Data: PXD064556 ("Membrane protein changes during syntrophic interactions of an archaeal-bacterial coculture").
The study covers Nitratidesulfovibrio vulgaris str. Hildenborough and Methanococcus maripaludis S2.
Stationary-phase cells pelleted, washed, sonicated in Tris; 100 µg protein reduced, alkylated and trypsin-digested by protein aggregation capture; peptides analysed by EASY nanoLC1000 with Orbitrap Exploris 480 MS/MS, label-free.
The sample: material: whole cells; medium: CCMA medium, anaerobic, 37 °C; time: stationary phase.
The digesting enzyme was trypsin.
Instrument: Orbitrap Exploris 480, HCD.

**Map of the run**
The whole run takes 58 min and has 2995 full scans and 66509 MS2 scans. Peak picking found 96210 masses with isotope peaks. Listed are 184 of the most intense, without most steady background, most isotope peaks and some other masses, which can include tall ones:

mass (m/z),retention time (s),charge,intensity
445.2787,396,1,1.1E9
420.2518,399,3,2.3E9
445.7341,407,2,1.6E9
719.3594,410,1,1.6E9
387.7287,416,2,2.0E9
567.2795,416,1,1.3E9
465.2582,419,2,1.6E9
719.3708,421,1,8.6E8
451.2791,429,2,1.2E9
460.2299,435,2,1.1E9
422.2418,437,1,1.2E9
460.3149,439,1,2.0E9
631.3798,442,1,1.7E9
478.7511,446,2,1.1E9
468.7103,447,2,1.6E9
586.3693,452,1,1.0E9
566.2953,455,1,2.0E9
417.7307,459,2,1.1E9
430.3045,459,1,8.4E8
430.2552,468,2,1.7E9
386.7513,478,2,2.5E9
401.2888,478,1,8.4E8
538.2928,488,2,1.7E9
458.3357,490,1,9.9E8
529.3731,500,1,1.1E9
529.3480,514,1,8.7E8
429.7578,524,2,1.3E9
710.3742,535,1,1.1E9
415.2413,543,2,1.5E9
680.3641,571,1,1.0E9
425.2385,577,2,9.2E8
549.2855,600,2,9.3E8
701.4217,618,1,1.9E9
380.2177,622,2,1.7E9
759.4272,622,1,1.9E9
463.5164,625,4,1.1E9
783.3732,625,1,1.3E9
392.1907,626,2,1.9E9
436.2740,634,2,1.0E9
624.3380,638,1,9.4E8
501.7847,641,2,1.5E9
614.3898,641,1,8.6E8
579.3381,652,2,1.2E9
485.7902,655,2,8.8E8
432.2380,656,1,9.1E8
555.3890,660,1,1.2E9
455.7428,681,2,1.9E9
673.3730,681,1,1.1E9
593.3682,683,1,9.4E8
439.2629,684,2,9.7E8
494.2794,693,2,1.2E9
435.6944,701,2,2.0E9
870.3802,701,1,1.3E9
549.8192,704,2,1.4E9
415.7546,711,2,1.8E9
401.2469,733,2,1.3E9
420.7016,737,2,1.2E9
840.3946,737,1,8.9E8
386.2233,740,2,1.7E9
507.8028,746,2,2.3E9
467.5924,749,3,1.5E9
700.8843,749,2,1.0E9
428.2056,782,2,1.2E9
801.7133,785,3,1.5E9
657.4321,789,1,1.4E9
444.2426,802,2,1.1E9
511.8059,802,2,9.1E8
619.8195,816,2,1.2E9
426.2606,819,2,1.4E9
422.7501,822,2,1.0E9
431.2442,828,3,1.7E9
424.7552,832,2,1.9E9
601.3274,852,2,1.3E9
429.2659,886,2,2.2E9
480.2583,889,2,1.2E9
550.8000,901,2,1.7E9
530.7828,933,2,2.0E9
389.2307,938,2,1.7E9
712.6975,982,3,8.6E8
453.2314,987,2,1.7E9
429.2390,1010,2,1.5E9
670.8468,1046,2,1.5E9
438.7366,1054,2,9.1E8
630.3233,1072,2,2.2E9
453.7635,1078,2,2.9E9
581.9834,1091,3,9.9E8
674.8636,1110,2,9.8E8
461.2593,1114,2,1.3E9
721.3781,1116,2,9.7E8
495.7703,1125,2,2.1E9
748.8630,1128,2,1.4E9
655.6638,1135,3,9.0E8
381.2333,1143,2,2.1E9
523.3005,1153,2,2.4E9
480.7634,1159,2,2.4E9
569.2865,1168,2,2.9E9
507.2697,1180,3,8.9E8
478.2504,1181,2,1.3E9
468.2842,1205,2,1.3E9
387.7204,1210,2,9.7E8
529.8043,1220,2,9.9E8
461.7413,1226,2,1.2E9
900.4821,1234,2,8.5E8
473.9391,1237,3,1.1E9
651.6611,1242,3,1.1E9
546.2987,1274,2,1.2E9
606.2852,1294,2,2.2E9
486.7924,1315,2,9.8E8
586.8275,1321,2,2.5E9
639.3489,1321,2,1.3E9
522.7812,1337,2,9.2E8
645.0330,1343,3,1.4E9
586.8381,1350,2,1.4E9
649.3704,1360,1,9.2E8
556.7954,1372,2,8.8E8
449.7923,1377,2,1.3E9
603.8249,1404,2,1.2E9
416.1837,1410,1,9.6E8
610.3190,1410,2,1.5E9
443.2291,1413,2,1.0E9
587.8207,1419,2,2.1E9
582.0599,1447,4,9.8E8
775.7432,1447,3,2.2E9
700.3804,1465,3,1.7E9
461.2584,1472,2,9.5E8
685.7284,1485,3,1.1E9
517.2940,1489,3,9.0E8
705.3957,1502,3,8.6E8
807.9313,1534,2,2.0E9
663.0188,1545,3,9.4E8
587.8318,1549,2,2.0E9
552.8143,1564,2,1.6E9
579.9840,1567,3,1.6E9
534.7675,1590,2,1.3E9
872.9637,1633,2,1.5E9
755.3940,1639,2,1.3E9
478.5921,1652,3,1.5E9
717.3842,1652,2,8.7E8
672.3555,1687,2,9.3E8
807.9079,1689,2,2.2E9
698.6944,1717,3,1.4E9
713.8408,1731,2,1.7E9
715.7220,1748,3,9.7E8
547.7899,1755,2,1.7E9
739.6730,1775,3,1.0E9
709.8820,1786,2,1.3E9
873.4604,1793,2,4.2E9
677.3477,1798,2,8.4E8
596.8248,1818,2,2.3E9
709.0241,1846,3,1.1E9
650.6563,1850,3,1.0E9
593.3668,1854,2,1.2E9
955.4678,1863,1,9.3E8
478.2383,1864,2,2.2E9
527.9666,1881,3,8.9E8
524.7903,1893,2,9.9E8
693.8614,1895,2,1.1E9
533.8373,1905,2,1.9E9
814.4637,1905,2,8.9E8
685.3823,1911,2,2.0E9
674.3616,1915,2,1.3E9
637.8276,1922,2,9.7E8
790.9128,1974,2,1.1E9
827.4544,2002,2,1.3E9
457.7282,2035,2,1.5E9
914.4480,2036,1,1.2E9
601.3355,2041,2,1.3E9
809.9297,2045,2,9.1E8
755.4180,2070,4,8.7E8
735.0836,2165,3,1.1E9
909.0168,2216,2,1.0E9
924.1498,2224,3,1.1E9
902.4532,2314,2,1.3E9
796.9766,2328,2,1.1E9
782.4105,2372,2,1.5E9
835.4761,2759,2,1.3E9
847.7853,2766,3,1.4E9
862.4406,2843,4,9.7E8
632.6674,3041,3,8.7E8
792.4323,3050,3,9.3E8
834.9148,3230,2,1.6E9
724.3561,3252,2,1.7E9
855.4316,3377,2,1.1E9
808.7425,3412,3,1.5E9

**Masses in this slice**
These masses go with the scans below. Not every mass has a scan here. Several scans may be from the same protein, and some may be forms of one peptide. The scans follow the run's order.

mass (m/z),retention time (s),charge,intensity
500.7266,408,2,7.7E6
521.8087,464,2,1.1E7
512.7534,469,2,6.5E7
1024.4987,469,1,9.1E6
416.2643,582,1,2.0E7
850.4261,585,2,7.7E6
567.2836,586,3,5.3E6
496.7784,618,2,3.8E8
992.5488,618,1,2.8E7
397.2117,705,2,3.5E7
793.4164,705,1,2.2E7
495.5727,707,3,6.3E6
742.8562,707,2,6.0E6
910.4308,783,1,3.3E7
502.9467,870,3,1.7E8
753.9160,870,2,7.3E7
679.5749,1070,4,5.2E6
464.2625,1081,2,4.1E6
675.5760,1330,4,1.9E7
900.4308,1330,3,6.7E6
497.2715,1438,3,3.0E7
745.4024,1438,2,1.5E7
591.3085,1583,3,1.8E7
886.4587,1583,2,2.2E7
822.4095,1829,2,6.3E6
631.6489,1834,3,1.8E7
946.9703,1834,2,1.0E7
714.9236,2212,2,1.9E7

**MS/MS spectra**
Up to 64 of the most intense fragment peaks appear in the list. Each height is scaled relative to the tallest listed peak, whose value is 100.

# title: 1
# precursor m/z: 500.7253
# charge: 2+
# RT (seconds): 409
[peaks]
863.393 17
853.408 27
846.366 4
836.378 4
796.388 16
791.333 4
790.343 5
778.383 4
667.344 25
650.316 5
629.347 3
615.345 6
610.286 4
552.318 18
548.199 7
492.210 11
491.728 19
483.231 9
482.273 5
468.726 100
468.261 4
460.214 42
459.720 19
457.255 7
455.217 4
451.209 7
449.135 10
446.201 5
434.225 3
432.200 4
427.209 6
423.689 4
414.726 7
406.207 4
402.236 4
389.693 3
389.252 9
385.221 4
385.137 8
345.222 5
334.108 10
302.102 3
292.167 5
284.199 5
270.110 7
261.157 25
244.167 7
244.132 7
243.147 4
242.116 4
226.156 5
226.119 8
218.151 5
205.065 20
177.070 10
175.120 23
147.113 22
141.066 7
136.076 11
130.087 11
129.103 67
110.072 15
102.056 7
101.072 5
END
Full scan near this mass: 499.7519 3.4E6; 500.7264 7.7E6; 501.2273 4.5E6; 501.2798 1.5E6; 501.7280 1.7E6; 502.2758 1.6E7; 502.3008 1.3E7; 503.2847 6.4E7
Matched peaks:
147.113 y1
261.157 y2
389.252 y3
552.318 y4
667.344 y5
796.388 y6
853.408 y7
427.209 y7 2+
205.065 b2
334.108 b3
449.135 b4
129.103 y1-H2O
130.087 y1-NH3
243.147 y2-H2O
244.132 y2-NH3
650.316 y5-NH3
778.383 y6-H2O
389.693 y6-H2O 2+
836.378 y7-NH3
141.066 b2-CH4SO
270.110 b3-CH4SO
385.137 b4-CH4SO
548.199 b5-CH4SO
790.343 b7-CH4SO
177.070 a2
468.726 parent-CH4SO 2+
492.210 parent-NH3 2+
302.102 int GED
406.207 int YKN
102.056 E immonium
136.076 Y immonium
Candidate: M(+15.99)GEDYKNK, 0.99
From: F420-dependent formate dehydrogenase 1 subunit beta (fdhB1, Q6LXQ2, Methanococcus maripaludis)

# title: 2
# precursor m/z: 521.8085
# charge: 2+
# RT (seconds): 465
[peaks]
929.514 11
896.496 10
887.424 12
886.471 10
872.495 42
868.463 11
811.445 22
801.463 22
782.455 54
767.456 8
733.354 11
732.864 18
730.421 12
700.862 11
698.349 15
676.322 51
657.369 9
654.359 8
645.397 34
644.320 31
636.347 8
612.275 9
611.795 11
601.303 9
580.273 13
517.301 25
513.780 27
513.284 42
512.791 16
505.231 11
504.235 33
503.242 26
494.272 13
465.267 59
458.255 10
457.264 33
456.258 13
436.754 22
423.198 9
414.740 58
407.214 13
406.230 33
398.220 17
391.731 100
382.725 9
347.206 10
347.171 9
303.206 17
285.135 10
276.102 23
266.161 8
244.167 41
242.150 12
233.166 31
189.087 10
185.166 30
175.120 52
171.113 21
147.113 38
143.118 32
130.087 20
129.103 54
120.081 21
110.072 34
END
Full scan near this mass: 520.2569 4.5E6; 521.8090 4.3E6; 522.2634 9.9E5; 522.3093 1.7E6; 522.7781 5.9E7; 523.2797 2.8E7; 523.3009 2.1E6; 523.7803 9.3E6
Matched peaks:
147.113 y1
517.301 y4
645.397 y5
782.455 y6
391.731 y6 2+
929.514 y7
465.267 y7 2+
398.220 b3
767.456 b6
896.496 b7
129.103 y1-H2O
130.087 y1-NH3
382.725 y6-H2O 2+
456.258 y7-H2O 2+
233.166 a2
110.072 H immonium
120.081 F immonium
Candidate: IFHKIQEK, 0.99
From: F420-dependent formate dehydrogenase 1 subunit beta (fdhB1, Q6LXQ2, Methanococcus maripaludis)

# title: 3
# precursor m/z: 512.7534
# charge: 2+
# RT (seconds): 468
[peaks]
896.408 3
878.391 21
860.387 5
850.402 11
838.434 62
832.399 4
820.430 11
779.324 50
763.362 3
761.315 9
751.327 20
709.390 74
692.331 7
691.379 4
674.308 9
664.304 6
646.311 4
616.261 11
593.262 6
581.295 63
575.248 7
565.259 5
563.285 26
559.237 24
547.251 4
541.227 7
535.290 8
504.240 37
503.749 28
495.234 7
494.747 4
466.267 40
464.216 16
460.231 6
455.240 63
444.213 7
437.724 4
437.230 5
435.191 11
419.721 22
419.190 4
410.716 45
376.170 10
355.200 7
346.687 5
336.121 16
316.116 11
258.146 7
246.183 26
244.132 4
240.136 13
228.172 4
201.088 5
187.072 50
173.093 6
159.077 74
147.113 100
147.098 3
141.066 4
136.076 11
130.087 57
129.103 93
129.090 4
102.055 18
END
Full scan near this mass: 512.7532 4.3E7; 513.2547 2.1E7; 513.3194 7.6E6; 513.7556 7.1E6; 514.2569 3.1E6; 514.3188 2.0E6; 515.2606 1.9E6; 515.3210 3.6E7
Matched peaks:
147.113 y1
246.183 y2
466.267 y4
581.295 y5
709.390 y6
355.200 y6 2+
838.434 y7
419.721 y7 2+
455.240 y8 2+
187.072 b2
316.116 b3
444.213 b4
559.237 b5
616.261 b6
779.324 b7
878.391 b8
129.103 y1-H2O
130.087 y1-NH3
228.172 y2-H2O
563.285 y5-H2O
691.379 y6-H2O
346.687 y6-NH3 2+
820.430 y7-H2O
410.716 y7-H2O 2+
541.227 b5-H2O
761.315 b7-H2O
860.387 b8-H2O
159.077 a2
751.327 a7
850.402 a8
503.749 parent-H2O 2+
504.240 parent-NH3 2+
173.093 int AE-CO
201.088 int AE
240.136 int EK-H2O
244.132 int KD
258.146 int EK
336.121 int DGY
435.191 int DGYV
464.216 int KDGY
102.055 E immonium
136.076 Y immonium
Candidate: DAEKDGYVK, 0.99
From: F420-dependent formate dehydrogenase 1 subunit beta (fdhB1, Q6LXQ2, Methanococcus maripaludis)

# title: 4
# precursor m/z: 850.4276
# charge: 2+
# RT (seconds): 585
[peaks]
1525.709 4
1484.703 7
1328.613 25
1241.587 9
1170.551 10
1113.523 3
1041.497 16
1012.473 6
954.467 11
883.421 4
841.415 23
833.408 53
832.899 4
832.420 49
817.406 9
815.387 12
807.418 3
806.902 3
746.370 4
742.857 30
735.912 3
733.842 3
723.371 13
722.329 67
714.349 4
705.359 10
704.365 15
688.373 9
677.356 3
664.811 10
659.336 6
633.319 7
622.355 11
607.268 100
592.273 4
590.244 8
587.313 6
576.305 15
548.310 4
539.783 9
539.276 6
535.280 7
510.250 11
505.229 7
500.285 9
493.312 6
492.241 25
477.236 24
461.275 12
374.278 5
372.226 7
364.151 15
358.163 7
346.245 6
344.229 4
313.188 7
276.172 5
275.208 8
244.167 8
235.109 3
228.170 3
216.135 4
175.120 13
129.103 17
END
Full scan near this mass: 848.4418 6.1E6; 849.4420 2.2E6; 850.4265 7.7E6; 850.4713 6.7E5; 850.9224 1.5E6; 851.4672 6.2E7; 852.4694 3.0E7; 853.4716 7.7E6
Matched peaks:
175.120 y1
500.285 y4
587.313 y5
688.373 y6
817.406 y7
954.467 y8
1041.497 y9
1170.551 y10
1241.587 y11
1328.613 y12
664.811 y12 2+
714.349 y13 2+
1484.703 y14
742.857 y14 2+
806.902 y15 2+
216.135 b2
372.226 b4
659.336 b7
746.370 b8
883.421 b9
1012.473 b10
1113.523 b11
1525.709 b15
733.842 y14-H2O 2+
592.273 b12-NH3 2+
344.229 a4
841.415 parent-H2O 2+
Candidate: SKGVSAESHETSPLDR, 0.90
From: Cyclic pyranopterin monophosphate synthase (moaC, A0A0H3ABA7, Nitratidesulfovibrio vulgaris)

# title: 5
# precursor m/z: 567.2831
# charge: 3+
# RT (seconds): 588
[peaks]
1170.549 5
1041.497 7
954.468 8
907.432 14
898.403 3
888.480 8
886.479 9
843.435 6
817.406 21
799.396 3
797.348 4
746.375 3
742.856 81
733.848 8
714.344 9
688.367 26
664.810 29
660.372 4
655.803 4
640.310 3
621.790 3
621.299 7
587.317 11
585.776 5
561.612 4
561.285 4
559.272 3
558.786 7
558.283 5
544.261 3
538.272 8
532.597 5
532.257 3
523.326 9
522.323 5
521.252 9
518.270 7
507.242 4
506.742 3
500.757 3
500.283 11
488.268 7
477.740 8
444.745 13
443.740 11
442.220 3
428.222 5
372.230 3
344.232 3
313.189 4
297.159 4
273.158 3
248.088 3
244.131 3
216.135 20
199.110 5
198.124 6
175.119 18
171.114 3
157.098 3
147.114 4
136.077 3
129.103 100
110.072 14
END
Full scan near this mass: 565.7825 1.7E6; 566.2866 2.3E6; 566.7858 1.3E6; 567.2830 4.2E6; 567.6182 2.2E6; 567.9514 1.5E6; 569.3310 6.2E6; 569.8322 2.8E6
Same neutral mass as scan 4, in a different charge state and at about the same time. The peaks in common include scan 4's y6, y7, y8, y9, y10, y12 2+, y13 2+ and y14 2+.
Matched peaks:
175.119 y1
500.283 y4
587.317 y5
688.367 y6
817.406 y7
954.468 y8
477.740 y8 2+
1041.497 y9
521.252 y9 2+
1170.549 y10
585.776 y10 2+
621.299 y11 2+
664.810 y12 2+
714.344 y13 2+
742.856 y14 2+
538.272 y15 3+
216.135 b2
273.158 b3
372.230 b4
746.375 b8
442.220 b9 2+
506.742 b10 2+
799.396 y7-H2O
655.803 y12-H2O 2+
733.848 y14-H2O 2+
198.124 b2-H2O
199.110 b2-NH3
640.310 b13-H2O 2+
344.232 a4
561.285 parent-H2O 3+
561.612 parent-NH3 3+
129.103 int GV-CO
157.098 int GV
244.131 int GVS
110.072 H immonium
Candidate: SKGVSAESHETSPLDR, 0.99
From: Cyclic pyranopterin monophosphate synthase (moaC, A0A0H3ABA7, Nitratidesulfovibrio vulgaris)

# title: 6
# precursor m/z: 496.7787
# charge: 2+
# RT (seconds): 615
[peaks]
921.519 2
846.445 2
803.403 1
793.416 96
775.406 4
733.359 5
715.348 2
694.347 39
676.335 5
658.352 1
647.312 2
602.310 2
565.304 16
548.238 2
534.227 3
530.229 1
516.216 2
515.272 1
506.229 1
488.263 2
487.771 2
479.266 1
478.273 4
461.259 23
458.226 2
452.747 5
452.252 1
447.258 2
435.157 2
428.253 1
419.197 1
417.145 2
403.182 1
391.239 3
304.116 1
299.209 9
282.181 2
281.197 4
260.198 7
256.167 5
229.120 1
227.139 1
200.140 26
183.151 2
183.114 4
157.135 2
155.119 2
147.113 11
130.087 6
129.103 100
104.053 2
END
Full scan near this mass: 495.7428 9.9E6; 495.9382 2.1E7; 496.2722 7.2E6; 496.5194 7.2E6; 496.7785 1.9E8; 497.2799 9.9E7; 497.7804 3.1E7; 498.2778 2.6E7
Matched peaks:
147.113 y1
260.198 y2
391.239 y3
478.273 y4
565.304 y5
694.347 y6
793.416 y7
921.519 y8
461.259 y8 2+
200.140 b2
299.209 b3
428.253 b4
733.359 b7
846.445 b8
129.103 y1-H2O
130.087 y1-NH3
676.335 y6-H2O
775.406 y7-H2O
452.252 y8-H2O 2+
452.747 y8-NH3 2+
183.114 b2-NH3
281.197 b3-H2O
282.181 b3-NH3
715.348 b7-H2O
487.771 parent-H2O 2+
488.263 parent-NH3 2+
229.120 int VE
304.116 int ESS
403.182 int VESS
419.197 int SSML
435.157 int ESSM
104.053 M immonium
Candidate: AKVESSMLK, 0.99
From: F420-dependent formate dehydrogenase 1 subunit beta (fdhB1, Q6LXQ2, Methanococcus maripaludis)

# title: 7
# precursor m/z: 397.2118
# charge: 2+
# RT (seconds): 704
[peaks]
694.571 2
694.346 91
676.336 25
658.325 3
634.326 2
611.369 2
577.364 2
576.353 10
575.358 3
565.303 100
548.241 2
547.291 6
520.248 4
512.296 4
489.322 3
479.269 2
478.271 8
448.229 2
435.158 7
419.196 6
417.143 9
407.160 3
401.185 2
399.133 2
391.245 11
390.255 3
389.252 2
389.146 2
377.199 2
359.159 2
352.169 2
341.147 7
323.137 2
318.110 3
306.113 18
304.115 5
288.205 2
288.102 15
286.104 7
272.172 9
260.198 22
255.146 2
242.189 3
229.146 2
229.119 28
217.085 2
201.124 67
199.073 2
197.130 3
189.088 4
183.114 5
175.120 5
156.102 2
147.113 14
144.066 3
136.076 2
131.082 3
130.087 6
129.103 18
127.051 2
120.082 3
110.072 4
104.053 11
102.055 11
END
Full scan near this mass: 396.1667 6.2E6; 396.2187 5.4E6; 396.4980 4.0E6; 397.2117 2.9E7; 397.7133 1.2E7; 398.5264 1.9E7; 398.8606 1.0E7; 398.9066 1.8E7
Compared with scan 6, this peptide measures about 199.13 Da lighter. Shared peaks include scan 6's y1, y2, y4, y5 and y6. Shifted by that mass: that scan's b4 to 229.119 (b2 here).
Matched peaks:
147.113 y1
260.198 y2
478.271 y4
565.303 y5
694.346 y6
229.119 b2
129.103 y1-H2O
130.087 y1-NH3
242.189 y2-H2O
547.291 y5-H2O
676.336 y6-H2O
201.124 a2
189.088 int ES-CO
199.073 int ES-H2O
217.085 int ES
286.104 int ESS-H2O
288.102 int SSM-H2O
304.115 int ESS
306.113 int SSM
419.196 int SSML
435.158 int ESSM
102.055 E immonium
104.053 M immonium
Candidate: VESSMLK, 0.99
From: F420-dependent formate dehydrogenase 1 subunit beta (fdhB1, Q6LXQ2, Methanococcus maripaludis)

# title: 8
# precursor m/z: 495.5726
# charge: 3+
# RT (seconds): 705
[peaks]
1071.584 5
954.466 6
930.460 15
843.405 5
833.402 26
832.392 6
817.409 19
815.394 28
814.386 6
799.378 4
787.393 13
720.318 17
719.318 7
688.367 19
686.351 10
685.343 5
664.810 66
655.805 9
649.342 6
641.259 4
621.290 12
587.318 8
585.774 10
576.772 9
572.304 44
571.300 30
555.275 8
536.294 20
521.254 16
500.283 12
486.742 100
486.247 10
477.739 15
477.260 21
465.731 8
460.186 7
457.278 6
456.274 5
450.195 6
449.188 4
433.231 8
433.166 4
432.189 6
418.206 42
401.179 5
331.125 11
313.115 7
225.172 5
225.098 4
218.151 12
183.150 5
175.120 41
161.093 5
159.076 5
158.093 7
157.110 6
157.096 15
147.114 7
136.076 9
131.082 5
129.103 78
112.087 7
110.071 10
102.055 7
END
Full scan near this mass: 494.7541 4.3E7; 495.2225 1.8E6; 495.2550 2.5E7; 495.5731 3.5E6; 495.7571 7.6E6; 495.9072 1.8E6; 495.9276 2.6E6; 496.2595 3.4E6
Compared with scan 5, this peptide measures about 215.13 Da lighter. The peaks in common include scan 5's y6, y7, y8, y8 2+, y9 2+, y10 2+, y11 2+ and y12 2+. Moved by the same mass: that scan's b4 to 157.096 (b2 here).
Matched peaks:
175.120 y1
500.283 y4
587.318 y5
688.367 y6
817.409 y7
954.466 y8
477.739 y8 2+
521.254 y9 2+
585.774 y10 2+
621.290 y11 2+
664.810 y12 2+
157.096 b2
655.805 b13 2+
157.110 y1-H2O
158.093 y1-NH3
576.772 y10-H2O 2+
129.103 a2
102.055 E immonium
110.071 H immonium
112.087 R-NH3 immonium
Candidate: GVSAESHETSPLDR, 0.99
From: Cyclic pyranopterin monophosphate synthase (moaC, A0A0H3ABA7, Nitratidesulfovibrio vulgaris)
Likely also present: RIWDNER (2+, m/z 494.75): y3 418.206, b3 456.274, b4 571.300, b5 685.343, y5 719.318, b6 814.386

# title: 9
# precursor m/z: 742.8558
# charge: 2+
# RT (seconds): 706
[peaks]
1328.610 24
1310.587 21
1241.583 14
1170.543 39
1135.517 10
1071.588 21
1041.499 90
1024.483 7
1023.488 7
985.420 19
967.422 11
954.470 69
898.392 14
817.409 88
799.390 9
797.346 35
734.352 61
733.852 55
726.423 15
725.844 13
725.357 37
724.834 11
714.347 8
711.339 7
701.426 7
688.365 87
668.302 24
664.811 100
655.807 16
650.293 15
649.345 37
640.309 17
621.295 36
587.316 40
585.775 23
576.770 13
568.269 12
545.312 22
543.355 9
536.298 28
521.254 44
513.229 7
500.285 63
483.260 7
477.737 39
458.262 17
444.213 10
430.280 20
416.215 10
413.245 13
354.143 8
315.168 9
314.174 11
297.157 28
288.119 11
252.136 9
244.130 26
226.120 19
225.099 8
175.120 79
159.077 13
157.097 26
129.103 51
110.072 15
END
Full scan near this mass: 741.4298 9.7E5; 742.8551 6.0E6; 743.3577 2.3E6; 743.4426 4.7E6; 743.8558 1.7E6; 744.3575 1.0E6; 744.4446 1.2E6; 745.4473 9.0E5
Same neutral mass as scan 8, in a different charge state and at about the same time. Recurring here: that scan's y6, y7, y8, y8 2+, y9 2+, y10 2+, y11 2+ and y12 2+.
Matched peaks:
175.120 y1
500.285 y4
587.316 y5
688.365 y6
817.409 y7
954.470 y8
477.737 y8 2+
1041.499 y9
521.254 y9 2+
1170.543 y10
585.775 y10 2+
1241.583 y11
621.295 y11 2+
1328.610 y12
664.811 y12 2+
714.347 y13 2+
157.097 b2
244.130 b3
315.168 b4
444.213 b5
668.302 b7
797.346 b8
898.392 b9
985.420 b10
1310.587 b13
483.260 y4-NH3
799.390 y7-H2O
1023.488 y9-H2O
1024.483 y9-NH3
576.770 y10-H2O 2+
226.120 b3-H2O
297.157 b4-H2O
513.229 b6-H2O
650.293 b7-H2O
967.422 b10-H2O
129.103 a2
416.215 a5
640.309 a7
733.852 parent-H2O 2+
159.077 int SA
225.099 int SH
288.119 int SAE
354.143 int ESH
110.072 H immonium
734.352 parent-H2O 2+ iso1
Candidate: GVSAESHETSPLDR, 0.99
From: Cyclic pyranopterin monophosphate synthase (moaC, A0A0H3ABA7, Nitratidesulfovibrio vulgaris)

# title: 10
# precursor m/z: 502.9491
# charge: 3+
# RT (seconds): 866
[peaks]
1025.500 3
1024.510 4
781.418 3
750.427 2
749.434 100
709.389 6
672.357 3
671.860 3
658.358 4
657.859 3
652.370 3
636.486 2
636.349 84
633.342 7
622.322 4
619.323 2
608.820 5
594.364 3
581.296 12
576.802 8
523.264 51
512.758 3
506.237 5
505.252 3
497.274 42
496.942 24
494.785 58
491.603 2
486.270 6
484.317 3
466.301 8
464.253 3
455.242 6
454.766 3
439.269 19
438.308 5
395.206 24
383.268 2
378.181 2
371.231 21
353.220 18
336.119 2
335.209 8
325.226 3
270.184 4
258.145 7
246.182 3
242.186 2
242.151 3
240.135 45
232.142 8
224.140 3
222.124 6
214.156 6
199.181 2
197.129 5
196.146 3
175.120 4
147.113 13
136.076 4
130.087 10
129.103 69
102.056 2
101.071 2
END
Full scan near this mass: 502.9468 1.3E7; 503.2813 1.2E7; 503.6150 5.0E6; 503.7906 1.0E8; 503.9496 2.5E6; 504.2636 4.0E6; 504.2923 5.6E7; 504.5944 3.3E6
Compared with scan 3, this peptide measures about 482.33 Da heavier. Recurring here: that scan's y1, y2, y5, y6 and y8 2+.
Matched peaks:
147.113 y1
246.182 y2
581.296 y5
709.389 y6
455.242 y8 2+
1024.510 y9
512.758 y9 2+
576.802 y10 2+
633.342 y11 2+
242.151 b2
129.103 y1-H2O
130.087 y1-NH3
224.140 b2-H2O
466.301 b4-NH3
652.370 b6-NH3
781.418 b7-NH3
454.766 b8-H2O 2+
622.322 b11-H2O 2+
671.860 b12-H2O 2+
672.357 b12-NH3 2+
101.071 a1
214.156 a2
496.942 parent-H2O 3+
497.274 parent-NH3 3+
336.119 int DGY
102.056 E immonium
136.076 Y immonium
Candidate: QLLKDAEKDGYVK, 0.99
From: F420-dependent formate dehydrogenase 1 subunit beta (fdhB1, Q6LXQ2, Methanococcus maripaludis)
Likely also present: EKLLQYGR (2+, m/z 503.79): y1 175.120, y2 232.142, b2 258.145, b3 371.231, y3 395.206, b4 484.317, y4 523.264, y5 636.349, y6 749.434

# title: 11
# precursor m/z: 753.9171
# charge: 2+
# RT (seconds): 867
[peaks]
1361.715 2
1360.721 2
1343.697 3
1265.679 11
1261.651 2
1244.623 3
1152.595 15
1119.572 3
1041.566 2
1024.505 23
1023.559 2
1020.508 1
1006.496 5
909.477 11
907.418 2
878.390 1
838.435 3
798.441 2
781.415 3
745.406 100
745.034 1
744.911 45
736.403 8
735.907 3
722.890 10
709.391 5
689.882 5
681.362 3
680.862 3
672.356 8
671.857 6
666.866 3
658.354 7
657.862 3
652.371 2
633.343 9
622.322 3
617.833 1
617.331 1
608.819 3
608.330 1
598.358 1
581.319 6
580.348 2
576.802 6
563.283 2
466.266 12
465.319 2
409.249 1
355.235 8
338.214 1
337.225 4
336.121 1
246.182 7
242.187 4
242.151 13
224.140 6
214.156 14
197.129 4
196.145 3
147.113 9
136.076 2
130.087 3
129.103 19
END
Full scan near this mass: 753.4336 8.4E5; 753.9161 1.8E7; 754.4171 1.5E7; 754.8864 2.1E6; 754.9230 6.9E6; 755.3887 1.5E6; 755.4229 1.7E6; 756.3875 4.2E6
The same neutral mass as scan 10, at another charge and at about the same time. Recurring here: that scan's b2, y1, y2, y6, y9, y10 2+ and y11 2+.
Matched peaks:
147.113 y1
246.182 y2
409.249 y3
466.266 y4
709.391 y6
838.435 y7
909.477 y8
1024.505 y9
1152.595 y10
576.802 y10 2+
1265.679 y11
633.343 y11 2+
689.882 y12 2+
242.151 b2
355.235 b3
598.358 b5
798.441 b7
1041.566 b9
1261.651 b11
1360.721 b12
680.862 b12 2+
129.103 y1-H2O
130.087 y1-NH3
563.283 y5-H2O
1006.496 y9-H2O
224.140 b2-H2O
337.225 b3-H2O
465.319 b4-H2O
580.348 b5-H2O
652.371 b6-NH3
781.415 b7-NH3
1023.559 b9-H2O
1244.623 b11-NH3
622.322 b11-H2O 2+
1343.697 b12-NH3
671.857 b12-H2O 2+
672.356 b12-NH3 2+
214.156 a2
744.911 parent-H2O 2+
745.406 parent-NH3 2+
242.187 int LK
336.121 int DGY
136.076 Y immonium
681.362 b12 2+ iso1
1361.715 b12 iso1
Candidate: QLLKDAEKDGYVK, 0.99
From: F420-dependent formate dehydrogenase 1 subunit beta (fdhB1, Q6LXQ2, Methanococcus maripaludis)

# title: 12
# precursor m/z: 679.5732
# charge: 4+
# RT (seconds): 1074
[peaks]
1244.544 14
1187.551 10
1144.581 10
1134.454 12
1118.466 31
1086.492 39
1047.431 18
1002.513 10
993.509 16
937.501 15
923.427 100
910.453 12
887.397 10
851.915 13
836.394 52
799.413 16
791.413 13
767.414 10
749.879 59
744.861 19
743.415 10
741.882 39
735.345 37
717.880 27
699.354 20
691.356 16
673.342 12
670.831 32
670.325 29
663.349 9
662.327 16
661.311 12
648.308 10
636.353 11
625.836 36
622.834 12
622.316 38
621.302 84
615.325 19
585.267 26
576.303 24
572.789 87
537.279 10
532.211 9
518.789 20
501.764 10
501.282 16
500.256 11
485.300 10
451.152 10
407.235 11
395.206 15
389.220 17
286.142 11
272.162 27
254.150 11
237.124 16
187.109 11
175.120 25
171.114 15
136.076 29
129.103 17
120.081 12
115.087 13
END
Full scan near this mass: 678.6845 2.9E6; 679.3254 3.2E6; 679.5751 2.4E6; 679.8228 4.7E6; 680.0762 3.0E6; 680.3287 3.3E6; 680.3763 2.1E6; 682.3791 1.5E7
Matched peaks:
175.120 y1
501.282 y4
615.325 y5
743.415 y6
937.501 y8
518.789 y9 2+
576.303 y10 2+
625.836 y11 2+
699.354 y12 2+
749.879 y13 2+
500.256 y13 3+
799.413 y14 2+
1047.431 b10
1118.466 b11
717.880 y13-CH4SO 2+
767.414 y14-CH4SO 2+
115.087 a2
254.150 int AVT-H2O
272.162 int AVT
120.081 F immonium
Candidate: AAFSHMTEDGAVTM(+15.99)VDVGHKNPTQR, 0.60 or AAFSHM(+15.99)TEDGAVTMVDVGHKNPTQR, 0.35
Positional isomers that this scan does not fully resolve.
From: Cyclic pyranopterin monophosphate synthase (moaC, A0A0H3ABA7, Nitratidesulfovibrio vulgaris)

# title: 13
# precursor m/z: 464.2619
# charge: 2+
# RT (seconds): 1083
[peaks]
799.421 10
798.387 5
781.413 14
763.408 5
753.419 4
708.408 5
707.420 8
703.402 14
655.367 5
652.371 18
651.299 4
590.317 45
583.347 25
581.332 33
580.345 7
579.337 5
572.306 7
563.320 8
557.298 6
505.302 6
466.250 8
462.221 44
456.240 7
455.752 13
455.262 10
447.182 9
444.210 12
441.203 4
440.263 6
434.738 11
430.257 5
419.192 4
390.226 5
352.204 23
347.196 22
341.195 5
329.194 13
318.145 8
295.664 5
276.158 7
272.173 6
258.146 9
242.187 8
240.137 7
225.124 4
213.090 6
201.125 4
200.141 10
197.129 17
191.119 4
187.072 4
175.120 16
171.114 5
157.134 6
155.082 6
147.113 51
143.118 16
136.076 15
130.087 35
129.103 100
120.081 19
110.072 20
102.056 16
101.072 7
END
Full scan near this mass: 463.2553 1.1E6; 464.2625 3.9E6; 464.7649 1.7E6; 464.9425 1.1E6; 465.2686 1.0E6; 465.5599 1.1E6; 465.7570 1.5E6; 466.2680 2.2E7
Matched peaks:
147.113 y1
276.158 y2
347.196 y3
462.221 y4
590.317 y5
295.664 y5 2+
703.402 y6
352.204 y6 2+
225.124 b2
581.332 b5
652.371 b6
781.413 b7
129.103 y1-H2O
130.087 y1-NH3
258.146 y2-H2O
444.210 y4-H2O
572.306 y5-H2O
563.320 b5-H2O
763.408 b7-H2O
197.129 a2
753.419 a7
455.262 parent-H2O 2+
455.752 parent-NH3 2+
187.072 int DA
242.187 int LK
101.072 Q immonium
102.056 E immonium
Candidate: (-17.03)-QLLKDAEK, 0.99
From: F420-dependent formate dehydrogenase 1 subunit beta (fdhB1, Q6LXQ2, Methanococcus maripaludis)

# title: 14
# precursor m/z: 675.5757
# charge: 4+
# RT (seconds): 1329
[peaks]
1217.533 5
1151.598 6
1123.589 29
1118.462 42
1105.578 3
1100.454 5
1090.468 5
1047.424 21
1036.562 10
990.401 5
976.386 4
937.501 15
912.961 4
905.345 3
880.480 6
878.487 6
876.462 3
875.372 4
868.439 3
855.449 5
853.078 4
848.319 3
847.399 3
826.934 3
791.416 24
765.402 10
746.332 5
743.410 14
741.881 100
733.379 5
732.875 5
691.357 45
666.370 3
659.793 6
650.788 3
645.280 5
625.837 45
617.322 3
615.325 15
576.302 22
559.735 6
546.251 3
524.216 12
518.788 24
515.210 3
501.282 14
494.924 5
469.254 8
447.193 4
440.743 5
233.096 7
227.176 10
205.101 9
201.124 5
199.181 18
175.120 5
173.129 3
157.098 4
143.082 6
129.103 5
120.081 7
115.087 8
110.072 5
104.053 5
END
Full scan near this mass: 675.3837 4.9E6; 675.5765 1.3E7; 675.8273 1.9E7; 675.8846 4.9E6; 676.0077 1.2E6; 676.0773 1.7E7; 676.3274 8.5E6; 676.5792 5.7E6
Matched peaks:
175.120 y1
501.282 y4
615.325 y5
880.480 y7
440.743 y7 2+
937.501 y8
469.254 y8 2+
1036.562 y9
518.788 y9 2+
1151.598 y10
576.302 y10 2+
625.837 y11 2+
691.357 y12 2+
741.881 y13 2+
494.924 y13 3+
791.416 y14 2+
826.934 y15 2+
855.449 y16 2+
912.961 y17 2+
853.078 y23 3+
143.082 b2
645.280 b6
746.332 b7
875.372 b8
990.401 b9
1047.424 b10
524.216 b10 2+
1118.462 b11
559.735 b11 2+
1217.533 b12
659.793 b13 2+
617.322 y11-NH3 2+
732.875 y13-H2O 2+
515.210 b10-H2O 2+
1100.454 b11-H2O
650.788 b13-H2O 2+
115.087 a2
1090.468 a11
129.103 int VG-CO
157.098 int VG
173.129 int VT-CO
201.124 int VT
205.101 int MT-CO
233.096 int MT
447.193 int TMVD
104.053 M immonium
110.072 H immonium
120.081 F immonium
733.379 y13-H2O 2+ iso1
Candidate: AAFSHMTEDGAVTMVDVGHKNPTQR, 0.99
From: Cyclic pyranopterin monophosphate synthase (moaC, A0A0H3ABA7, Nitratidesulfovibrio vulgaris)

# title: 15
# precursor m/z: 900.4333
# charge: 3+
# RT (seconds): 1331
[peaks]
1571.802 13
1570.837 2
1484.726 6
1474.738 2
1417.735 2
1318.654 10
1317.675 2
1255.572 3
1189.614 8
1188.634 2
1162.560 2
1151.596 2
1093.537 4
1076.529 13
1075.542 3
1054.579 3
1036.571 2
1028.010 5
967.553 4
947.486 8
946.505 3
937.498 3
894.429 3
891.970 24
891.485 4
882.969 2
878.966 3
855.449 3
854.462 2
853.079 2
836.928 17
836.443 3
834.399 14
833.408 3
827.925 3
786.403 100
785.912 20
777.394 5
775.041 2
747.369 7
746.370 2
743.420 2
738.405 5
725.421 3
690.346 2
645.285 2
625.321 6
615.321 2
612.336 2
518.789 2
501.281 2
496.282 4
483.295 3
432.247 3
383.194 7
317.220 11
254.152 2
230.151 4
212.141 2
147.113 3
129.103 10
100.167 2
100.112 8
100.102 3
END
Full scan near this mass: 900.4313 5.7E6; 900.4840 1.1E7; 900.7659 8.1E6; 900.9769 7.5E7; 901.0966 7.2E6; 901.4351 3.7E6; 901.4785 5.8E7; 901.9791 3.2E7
The same neutral mass as scan 14, in a different charge state and at about the same time. Recurring here: that scan's y4, y5, y8, y9, y9 2+, y10, y16 2+ and y23 3+.
Matched peaks:
501.281 y4
615.321 y5
743.420 y6
937.498 y8
1036.571 y9
518.789 y9 2+
1151.596 y10
855.449 y16 2+
1028.010 y19 2+
1093.537 y20 2+
853.079 y23 3+
645.285 b6
894.429 parent-H2O 3+
Candidate: AAFSHMTEDGAVTMVDVGHKNPTQR, 0.90
From: Cyclic pyranopterin monophosphate synthase (moaC, A0A0H3ABA7, Nitratidesulfovibrio vulgaris)
Likely also present: KTPGVEIEISGGGSGNGIK (2+, m/z 900.48): y1 147.113, b2 230.151, y3 317.220, b5 483.295, b6 612.336, b7 725.421, b8 854.462, y11 946.505, b9 967.553, b10 1054.579, y12 1075.542, y13 1188.634, y14 1317.675

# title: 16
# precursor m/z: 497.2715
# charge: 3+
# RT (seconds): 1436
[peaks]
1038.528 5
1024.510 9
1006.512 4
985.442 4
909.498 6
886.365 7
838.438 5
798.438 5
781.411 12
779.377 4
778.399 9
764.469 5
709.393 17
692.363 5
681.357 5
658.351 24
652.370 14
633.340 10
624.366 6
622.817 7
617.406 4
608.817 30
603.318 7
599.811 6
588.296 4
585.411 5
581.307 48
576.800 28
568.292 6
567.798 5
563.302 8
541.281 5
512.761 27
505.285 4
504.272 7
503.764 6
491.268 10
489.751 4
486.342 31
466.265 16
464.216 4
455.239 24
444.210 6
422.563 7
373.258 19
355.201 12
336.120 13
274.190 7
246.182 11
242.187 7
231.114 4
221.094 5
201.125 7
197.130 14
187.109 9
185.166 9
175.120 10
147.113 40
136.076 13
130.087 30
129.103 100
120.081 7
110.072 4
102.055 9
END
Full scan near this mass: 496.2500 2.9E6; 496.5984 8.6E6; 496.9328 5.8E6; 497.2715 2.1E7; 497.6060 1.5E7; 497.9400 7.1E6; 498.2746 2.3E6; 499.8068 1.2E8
Against scan 11, this peptide measures about 17.03 Da lighter. The peaks in common include scan 11's y1, y2, y4, y6, y7, y9, y10 2+ and y11 2+. Moved by the same mass: scan 11's b7 to 781.411.
Matched peaks:
147.113 y1
246.182 y2
466.265 y4
709.393 y6
355.201 y6 2+
838.438 y7
455.239 y8 2+
1024.510 y9
576.800 y10 2+
633.340 y11 2+
422.563 y11 3+
652.370 b6
781.411 b7
909.498 b8
512.761 b9 2+
541.281 b10 2+
622.817 b11 2+
129.103 y1-H2O
130.087 y1-NH3
692.363 y6-NH3
567.798 y10-H2O 2+
568.292 y10-NH3 2+
681.357 y12-NH3 2+
1006.512 b9-H2O
503.764 b9-H2O 2+
197.130 a2
491.268 parent-H2O 3+
221.094 int GY
242.187 int LK
336.120 int DGY
444.210 int KDAE
464.216 int KDGY
102.055 E immonium
136.076 Y immonium
Candidate: (-17.03)-QLLKDAEKDGYVK, 0.99
From: F420-dependent formate dehydrogenase 1 subunit beta (fdhB1, Q6LXQ2, Methanococcus maripaludis)

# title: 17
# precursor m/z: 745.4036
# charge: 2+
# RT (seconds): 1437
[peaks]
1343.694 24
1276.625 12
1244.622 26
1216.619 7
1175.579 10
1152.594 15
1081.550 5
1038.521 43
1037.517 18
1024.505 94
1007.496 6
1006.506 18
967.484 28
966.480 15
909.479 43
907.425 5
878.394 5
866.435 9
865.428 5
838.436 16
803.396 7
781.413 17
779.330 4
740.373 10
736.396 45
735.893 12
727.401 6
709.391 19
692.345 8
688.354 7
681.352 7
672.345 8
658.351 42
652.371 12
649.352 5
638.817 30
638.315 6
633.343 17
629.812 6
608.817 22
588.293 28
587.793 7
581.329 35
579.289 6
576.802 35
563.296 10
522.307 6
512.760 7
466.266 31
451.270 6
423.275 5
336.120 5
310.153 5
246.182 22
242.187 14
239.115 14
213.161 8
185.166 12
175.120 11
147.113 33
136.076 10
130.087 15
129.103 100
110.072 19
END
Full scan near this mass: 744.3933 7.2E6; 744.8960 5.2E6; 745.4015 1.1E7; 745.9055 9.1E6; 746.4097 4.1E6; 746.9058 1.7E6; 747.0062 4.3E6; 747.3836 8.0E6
The same neutral mass as scan 16, at another charge and at about the same time. The peaks in common include that scan's y1, y2, y4, y6, y7, y9, y10 2+ and y11 2+.
Matched peaks:
147.113 y1
246.182 y2
466.266 y4
709.391 y6
838.436 y7
909.479 y8
1024.505 y9
1152.594 y10
576.802 y10 2+
633.343 y11 2+
581.329 b5
652.371 b6
781.413 b7
1081.550 b10
1244.622 b11
1343.694 b12
672.345 b12 2+
129.103 y1-H2O
130.087 y1-NH3
1007.496 b9-NH3
1216.619 a11
736.396 parent-H2O 2+
242.187 int LK
336.120 int DGY
136.076 Y immonium
Candidate: (-17.03)-QLLKDAEKDGYVK, 0.99
From: F420-dependent formate dehydrogenase 1 subunit beta (fdhB1, Q6LXQ2, Methanococcus maripaludis)

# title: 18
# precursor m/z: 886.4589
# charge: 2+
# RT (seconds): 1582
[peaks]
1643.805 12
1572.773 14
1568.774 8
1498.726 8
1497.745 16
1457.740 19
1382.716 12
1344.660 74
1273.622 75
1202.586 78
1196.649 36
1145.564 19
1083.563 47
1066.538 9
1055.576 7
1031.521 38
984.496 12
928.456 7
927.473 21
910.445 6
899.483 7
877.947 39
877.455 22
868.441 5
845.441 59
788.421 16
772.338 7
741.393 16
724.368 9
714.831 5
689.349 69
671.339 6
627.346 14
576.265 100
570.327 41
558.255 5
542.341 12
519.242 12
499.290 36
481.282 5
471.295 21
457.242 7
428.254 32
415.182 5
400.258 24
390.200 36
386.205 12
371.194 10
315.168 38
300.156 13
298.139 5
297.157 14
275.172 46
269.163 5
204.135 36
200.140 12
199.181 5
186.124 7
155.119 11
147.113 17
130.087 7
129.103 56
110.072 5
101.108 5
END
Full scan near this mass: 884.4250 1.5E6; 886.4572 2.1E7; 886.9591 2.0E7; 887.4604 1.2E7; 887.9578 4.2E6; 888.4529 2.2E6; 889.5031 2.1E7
Matched peaks:
147.113 y1
204.135 y2
275.172 y3
390.200 y4
519.242 y5
576.265 y6
689.349 y7
788.421 y8
845.441 y9
1031.521 y10
1145.564 y11
1202.586 y12
1273.622 y13
1344.660 y14
1457.740 y15
1572.773 y16
1643.805 y17
200.140 b2
315.168 b3
428.254 b4
499.290 b5
570.327 b6
627.346 b7
741.393 b8
927.473 b9
984.496 b10
1083.563 b11
1196.649 b12
1382.716 b14
1497.745 b15
1568.774 b16
129.103 y1-H2O
130.087 y1-NH3
186.124 y2-H2O
558.255 y6-H2O
671.339 y7-H2O
297.157 b3-H2O
298.139 b3-NH3
481.282 b5-H2O
724.368 b8-NH3
910.445 b9-NH3
1066.538 b11-NH3
101.108 a1
400.258 a4
471.295 a5
899.483 a9
877.455 parent-H2O 2+
877.947 parent-NH3 2+
300.156 int ADI
371.194 int ADIA
415.182 int IGED
Candidate: KADIAAGNWGVIGEDAGK, 0.99
From: F420-dependent formate dehydrogenase 1 subunit beta (fdhB1, Q6LXQ2, Methanococcus maripaludis)

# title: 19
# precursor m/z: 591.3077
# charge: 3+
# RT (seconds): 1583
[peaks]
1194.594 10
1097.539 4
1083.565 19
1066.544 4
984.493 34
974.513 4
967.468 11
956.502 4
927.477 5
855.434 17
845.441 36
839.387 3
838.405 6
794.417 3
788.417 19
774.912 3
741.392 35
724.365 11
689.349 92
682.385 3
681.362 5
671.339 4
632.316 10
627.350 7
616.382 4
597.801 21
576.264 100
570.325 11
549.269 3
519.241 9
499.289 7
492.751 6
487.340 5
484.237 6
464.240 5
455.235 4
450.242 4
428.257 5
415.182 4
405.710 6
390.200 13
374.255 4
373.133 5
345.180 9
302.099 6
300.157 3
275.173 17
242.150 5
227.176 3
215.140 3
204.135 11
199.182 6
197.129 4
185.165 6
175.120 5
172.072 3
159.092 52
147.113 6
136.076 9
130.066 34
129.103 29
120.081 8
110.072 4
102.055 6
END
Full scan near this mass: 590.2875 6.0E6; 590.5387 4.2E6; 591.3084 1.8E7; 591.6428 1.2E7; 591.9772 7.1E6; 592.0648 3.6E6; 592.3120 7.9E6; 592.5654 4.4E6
The same neutral mass as scan 18, in a different charge state and at about the same time. Recurring here: scan 18's y2, y3, y4, y5, y6, y7, y8 and y9.
Matched peaks:
147.113 y1
204.135 y2
275.173 y3
390.200 y4
519.241 y5
576.264 y6
689.349 y7
345.180 y7 2+
788.417 y8
845.441 y9
428.257 b4
499.289 b5
570.325 b6
627.350 b7
741.392 b8
927.477 b9
464.240 b9 2+
984.493 b10
492.751 b10 2+
1083.565 b11
129.103 y1-H2O
671.339 y7-H2O
724.365 b8-NH3
455.235 b9-H2O 2+
967.468 b10-NH3
484.237 b10-NH3 2+
1066.544 b11-NH3
956.502 a10
172.072 int GN
300.157 int ADI
302.099 int GED
415.182 int IGED
102.055 E immonium
159.092 W immonium
Candidate: KADIAAGNWGVIGEDAGK, 0.99
From: F420-dependent formate dehydrogenase 1 subunit beta (fdhB1, Q6LXQ2, Methanococcus maripaludis)

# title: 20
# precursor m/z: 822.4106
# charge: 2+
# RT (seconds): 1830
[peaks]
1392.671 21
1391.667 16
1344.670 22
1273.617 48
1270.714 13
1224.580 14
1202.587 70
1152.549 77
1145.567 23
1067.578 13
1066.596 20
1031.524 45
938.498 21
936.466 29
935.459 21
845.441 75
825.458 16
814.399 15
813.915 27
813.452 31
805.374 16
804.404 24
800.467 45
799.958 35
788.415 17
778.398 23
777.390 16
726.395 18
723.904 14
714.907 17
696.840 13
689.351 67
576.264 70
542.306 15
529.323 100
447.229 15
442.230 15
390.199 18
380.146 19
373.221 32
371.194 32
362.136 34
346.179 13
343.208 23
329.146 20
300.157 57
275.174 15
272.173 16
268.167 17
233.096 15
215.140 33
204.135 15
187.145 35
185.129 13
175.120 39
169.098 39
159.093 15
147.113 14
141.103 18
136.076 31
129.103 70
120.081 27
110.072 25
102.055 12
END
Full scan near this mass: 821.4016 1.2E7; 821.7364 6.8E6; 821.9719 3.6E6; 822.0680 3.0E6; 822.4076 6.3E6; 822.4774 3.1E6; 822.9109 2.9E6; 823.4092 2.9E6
Relative to scan 19, this peptide measures about 128.09 Da lighter. Recurring here: that scan's y1, y2, y3, y4, y6, y7, y8 and y9. Moved by the same mass: scan 19's b4 to 300.157 (b3 here), b5 to 371.194 (b4 here), b6 to 442.230 (b5 here).
Matched peaks:
147.113 y1
204.135 y2
275.174 y3
390.199 y4
576.264 y6
689.351 y7
788.415 y8
845.441 y9
1031.524 y10
1145.567 y11
1202.587 y12
1273.617 y13
1344.670 y14
300.157 b3
371.194 b4
442.230 b5
129.103 y1-H2O
102.055 E immonium
159.093 W immonium
Candidate: ADIAAGNWGVIGEDAGK, 0.99
From: F420-dependent formate dehydrogenase 1 subunit beta (fdhB1, Q6LXQ2, Methanococcus maripaludis)
Likely also present: TIMTLQLVVDRPTR (2+, m/z 821.98): y1 175.120, b2 215.140, b3 346.179, y3 373.221, b4 447.229, y4 529.323

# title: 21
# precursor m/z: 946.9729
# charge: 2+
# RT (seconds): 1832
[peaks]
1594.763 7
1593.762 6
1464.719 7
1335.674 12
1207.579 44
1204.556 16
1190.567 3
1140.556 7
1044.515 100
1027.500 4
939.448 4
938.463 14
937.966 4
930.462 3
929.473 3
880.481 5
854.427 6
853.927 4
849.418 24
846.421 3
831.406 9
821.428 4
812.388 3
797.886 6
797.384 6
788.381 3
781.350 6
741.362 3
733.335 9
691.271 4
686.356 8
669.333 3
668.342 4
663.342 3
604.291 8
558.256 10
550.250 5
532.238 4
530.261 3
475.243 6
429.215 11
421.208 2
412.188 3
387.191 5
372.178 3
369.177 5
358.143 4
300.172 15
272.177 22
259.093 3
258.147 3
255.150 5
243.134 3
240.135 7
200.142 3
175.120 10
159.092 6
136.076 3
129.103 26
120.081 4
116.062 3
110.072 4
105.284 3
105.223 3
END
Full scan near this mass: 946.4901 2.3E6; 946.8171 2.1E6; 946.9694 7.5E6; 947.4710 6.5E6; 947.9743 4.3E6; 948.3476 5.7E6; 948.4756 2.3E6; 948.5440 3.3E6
Matched peaks:
175.120 y1
475.243 y3
604.291 y4
733.335 y5
846.421 y6
1044.515 y8
1207.579 y9
1335.674 y10
668.342 y10 2+
1464.719 y11
1593.762 y12
797.384 y12 2+
853.927 y13 2+
300.172 b2
429.215 b3
558.256 b4
686.356 b5
849.418 b6
788.381 y12-H2O 2+
669.333 b5-NH3
831.406 b6-H2O
272.177 a2
530.261 a4
821.428 a6
937.966 parent-H2O 2+
240.135 int EK-H2O
243.134 int LE
258.147 int EK
259.093 int EE
369.177 int EEK-H2O
372.178 int LEE
387.191 int EEK
421.208 int EKY
550.250 int EEKY
136.076 Y immonium
159.092 W immonium
797.886 y12 2+ iso1
854.427 y13 2+ iso1
1594.763 y12 iso1
Candidate: WLEEKYPTIEEWNR, 0.99
From: F420-dependent formate dehydrogenase 1 subunit beta (fdhB1, Q6LXQ2, Methanococcus maripaludis)

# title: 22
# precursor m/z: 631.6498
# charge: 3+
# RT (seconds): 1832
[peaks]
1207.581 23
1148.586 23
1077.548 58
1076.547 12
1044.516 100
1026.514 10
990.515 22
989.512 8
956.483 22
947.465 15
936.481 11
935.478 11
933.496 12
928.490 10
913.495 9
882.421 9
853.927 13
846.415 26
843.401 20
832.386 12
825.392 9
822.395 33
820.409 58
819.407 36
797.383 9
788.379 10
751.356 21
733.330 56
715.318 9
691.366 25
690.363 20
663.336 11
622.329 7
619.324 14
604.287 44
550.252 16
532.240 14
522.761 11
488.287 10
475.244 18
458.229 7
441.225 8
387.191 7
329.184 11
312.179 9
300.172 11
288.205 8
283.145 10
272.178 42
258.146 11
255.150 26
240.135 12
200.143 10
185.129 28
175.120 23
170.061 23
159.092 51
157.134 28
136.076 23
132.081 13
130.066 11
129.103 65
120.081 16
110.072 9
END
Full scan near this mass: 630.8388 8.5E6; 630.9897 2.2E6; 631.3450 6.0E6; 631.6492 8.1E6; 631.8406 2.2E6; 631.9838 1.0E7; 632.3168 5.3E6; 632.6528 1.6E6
The same neutral mass as scan 21, at another charge and at about the same time. Recurring here: that scan's y3, y4, y5, y6, y8, y9, y12 2+ and y13 2+.
Matched peaks:
175.120 y1
475.244 y3
604.287 y4
733.330 y5
846.415 y6
947.465 y7
1044.516 y8
522.761 y8 2+
1207.581 y9
797.383 y12 2+
853.927 y13 2+
300.172 b2
715.318 y5-H2O
1026.514 y8-H2O
788.379 y12-H2O 2+
832.386 b6-NH3
272.178 a2
387.191 int EEK
550.252 int EEKY
136.076 Y immonium
159.092 W immonium
Candidate: WLEEKYPTIEEWNR, 0.99
From: F420-dependent formate dehydrogenase 1 subunit beta (fdhB1, Q6LXQ2, Methanococcus maripaludis)
Likely also present: IASGIEAMAELR (2+, m/z 630.84): b2 185.129, y2 288.205, b4 329.184, y4 488.287, y5 619.324, y6 690.363, y7 819.407, y9 989.512, y10 1076.547

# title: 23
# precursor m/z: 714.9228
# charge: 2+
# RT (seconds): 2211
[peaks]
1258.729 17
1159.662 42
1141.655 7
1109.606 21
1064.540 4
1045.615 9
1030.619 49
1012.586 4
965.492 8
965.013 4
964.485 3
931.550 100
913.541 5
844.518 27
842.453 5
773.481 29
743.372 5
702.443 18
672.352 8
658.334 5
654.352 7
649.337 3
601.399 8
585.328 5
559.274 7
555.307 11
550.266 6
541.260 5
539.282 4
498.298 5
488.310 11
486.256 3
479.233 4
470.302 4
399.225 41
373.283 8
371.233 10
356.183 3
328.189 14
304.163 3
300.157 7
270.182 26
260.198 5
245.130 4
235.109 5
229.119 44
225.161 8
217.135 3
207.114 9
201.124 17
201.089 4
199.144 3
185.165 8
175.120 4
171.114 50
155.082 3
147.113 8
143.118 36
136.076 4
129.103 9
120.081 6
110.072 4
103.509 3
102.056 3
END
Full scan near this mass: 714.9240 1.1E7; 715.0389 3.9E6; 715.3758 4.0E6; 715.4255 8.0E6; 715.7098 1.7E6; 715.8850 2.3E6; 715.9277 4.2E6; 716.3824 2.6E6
Matched peaks:
147.113 y1
260.198 y2
373.283 y3
488.310 y4
601.399 y5
702.443 y6
773.481 y7
844.518 y8
931.550 y9
1030.619 y10
1159.662 y11
1258.729 y12
171.114 b2
270.182 b3
399.225 b4
498.298 b5
585.328 b6
129.103 y1-H2O
470.302 y4-H2O
913.541 y9-H2O
1141.655 y11-H2O
143.118 a2
371.233 a4
199.144 int VV
201.124 int VE-CO
229.119 int VE
328.189 int VVE
102.056 E immonium
Candidate: AVVEVSAATLDLLK, 0.99
From: Cyclic pyranopterin monophosphate synthase (moaC, A0A0H3ABA7, Nitratidesulfovibrio vulgaris)

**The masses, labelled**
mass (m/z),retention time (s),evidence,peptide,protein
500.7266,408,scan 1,M(+15.99)GEDYKNK,fdhB1
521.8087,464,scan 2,IFHKIQEK,fdhB1
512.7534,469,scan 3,DAEKDGYVK,fdhB1
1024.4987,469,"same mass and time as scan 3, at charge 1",DAEKDGYVK,fdhB1
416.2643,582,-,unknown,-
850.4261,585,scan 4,SKGVSAESHETSPLDR,moaC
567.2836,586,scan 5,SKGVSAESHETSPLDR,moaC
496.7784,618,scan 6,AKVESSMLK,fdhB1
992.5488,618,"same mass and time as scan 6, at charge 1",AKVESSMLK,fdhB1
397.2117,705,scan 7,VESSMLK,fdhB1
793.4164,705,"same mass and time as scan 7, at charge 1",VESSMLK,fdhB1
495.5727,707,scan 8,GVSAESHETSPLDR,moaC
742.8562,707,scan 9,GVSAESHETSPLDR,moaC
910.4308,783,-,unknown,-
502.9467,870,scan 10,QLLKDAEKDGYVK,fdhB1
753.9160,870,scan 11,QLLKDAEKDGYVK,fdhB1
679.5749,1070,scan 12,AAFSHMTEDGAVTM(+15.99)VDVGHKNPTQR (site uncertain),moaC
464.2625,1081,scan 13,(-17.03)-QLLKDAEK,fdhB1
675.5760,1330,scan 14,AAFSHMTEDGAVTMVDVGHKNPTQR,moaC
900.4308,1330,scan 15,AAFSHMTEDGAVTMVDVGHKNPTQR,moaC
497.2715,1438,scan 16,(-17.03)-QLLKDAEKDGYVK,fdhB1
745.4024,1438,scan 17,(-17.03)-QLLKDAEKDGYVK,fdhB1
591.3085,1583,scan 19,KADIAAGNWGVIGEDAGK,fdhB1
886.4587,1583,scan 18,KADIAAGNWGVIGEDAGK,fdhB1
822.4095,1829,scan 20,ADIAAGNWGVIGEDAGK,fdhB1
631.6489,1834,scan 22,WLEEKYPTIEEWNR,fdhB1
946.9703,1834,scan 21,WLEEKYPTIEEWNR,fdhB1
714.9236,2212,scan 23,AVVEVSAATLDLLK,moaC

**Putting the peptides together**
- Scans 1, 2, 3, 6, 7, 10, 11, 13, 16, 17, 18, 19, 20, 21 and 22: 10 peptides of F420-dependent formate dehydrogenase 1 subunit beta (fdhB1, Q6LXQ2, Methanococcus maripaludis). These scans cover residues 196-213, 226-238, 251-281 and 354-361 of its 387 residues.
- Scans 4, 5, 8, 9, 12, 14, 15 and 23: 4 peptides of Cyclic pyranopterin monophosphate synthase (moaC, A0A0H3ABA7, Nitratidesulfovibrio vulgaris). These scans cover residues 17-32, 52-76 and 82-95 of its 208 residues.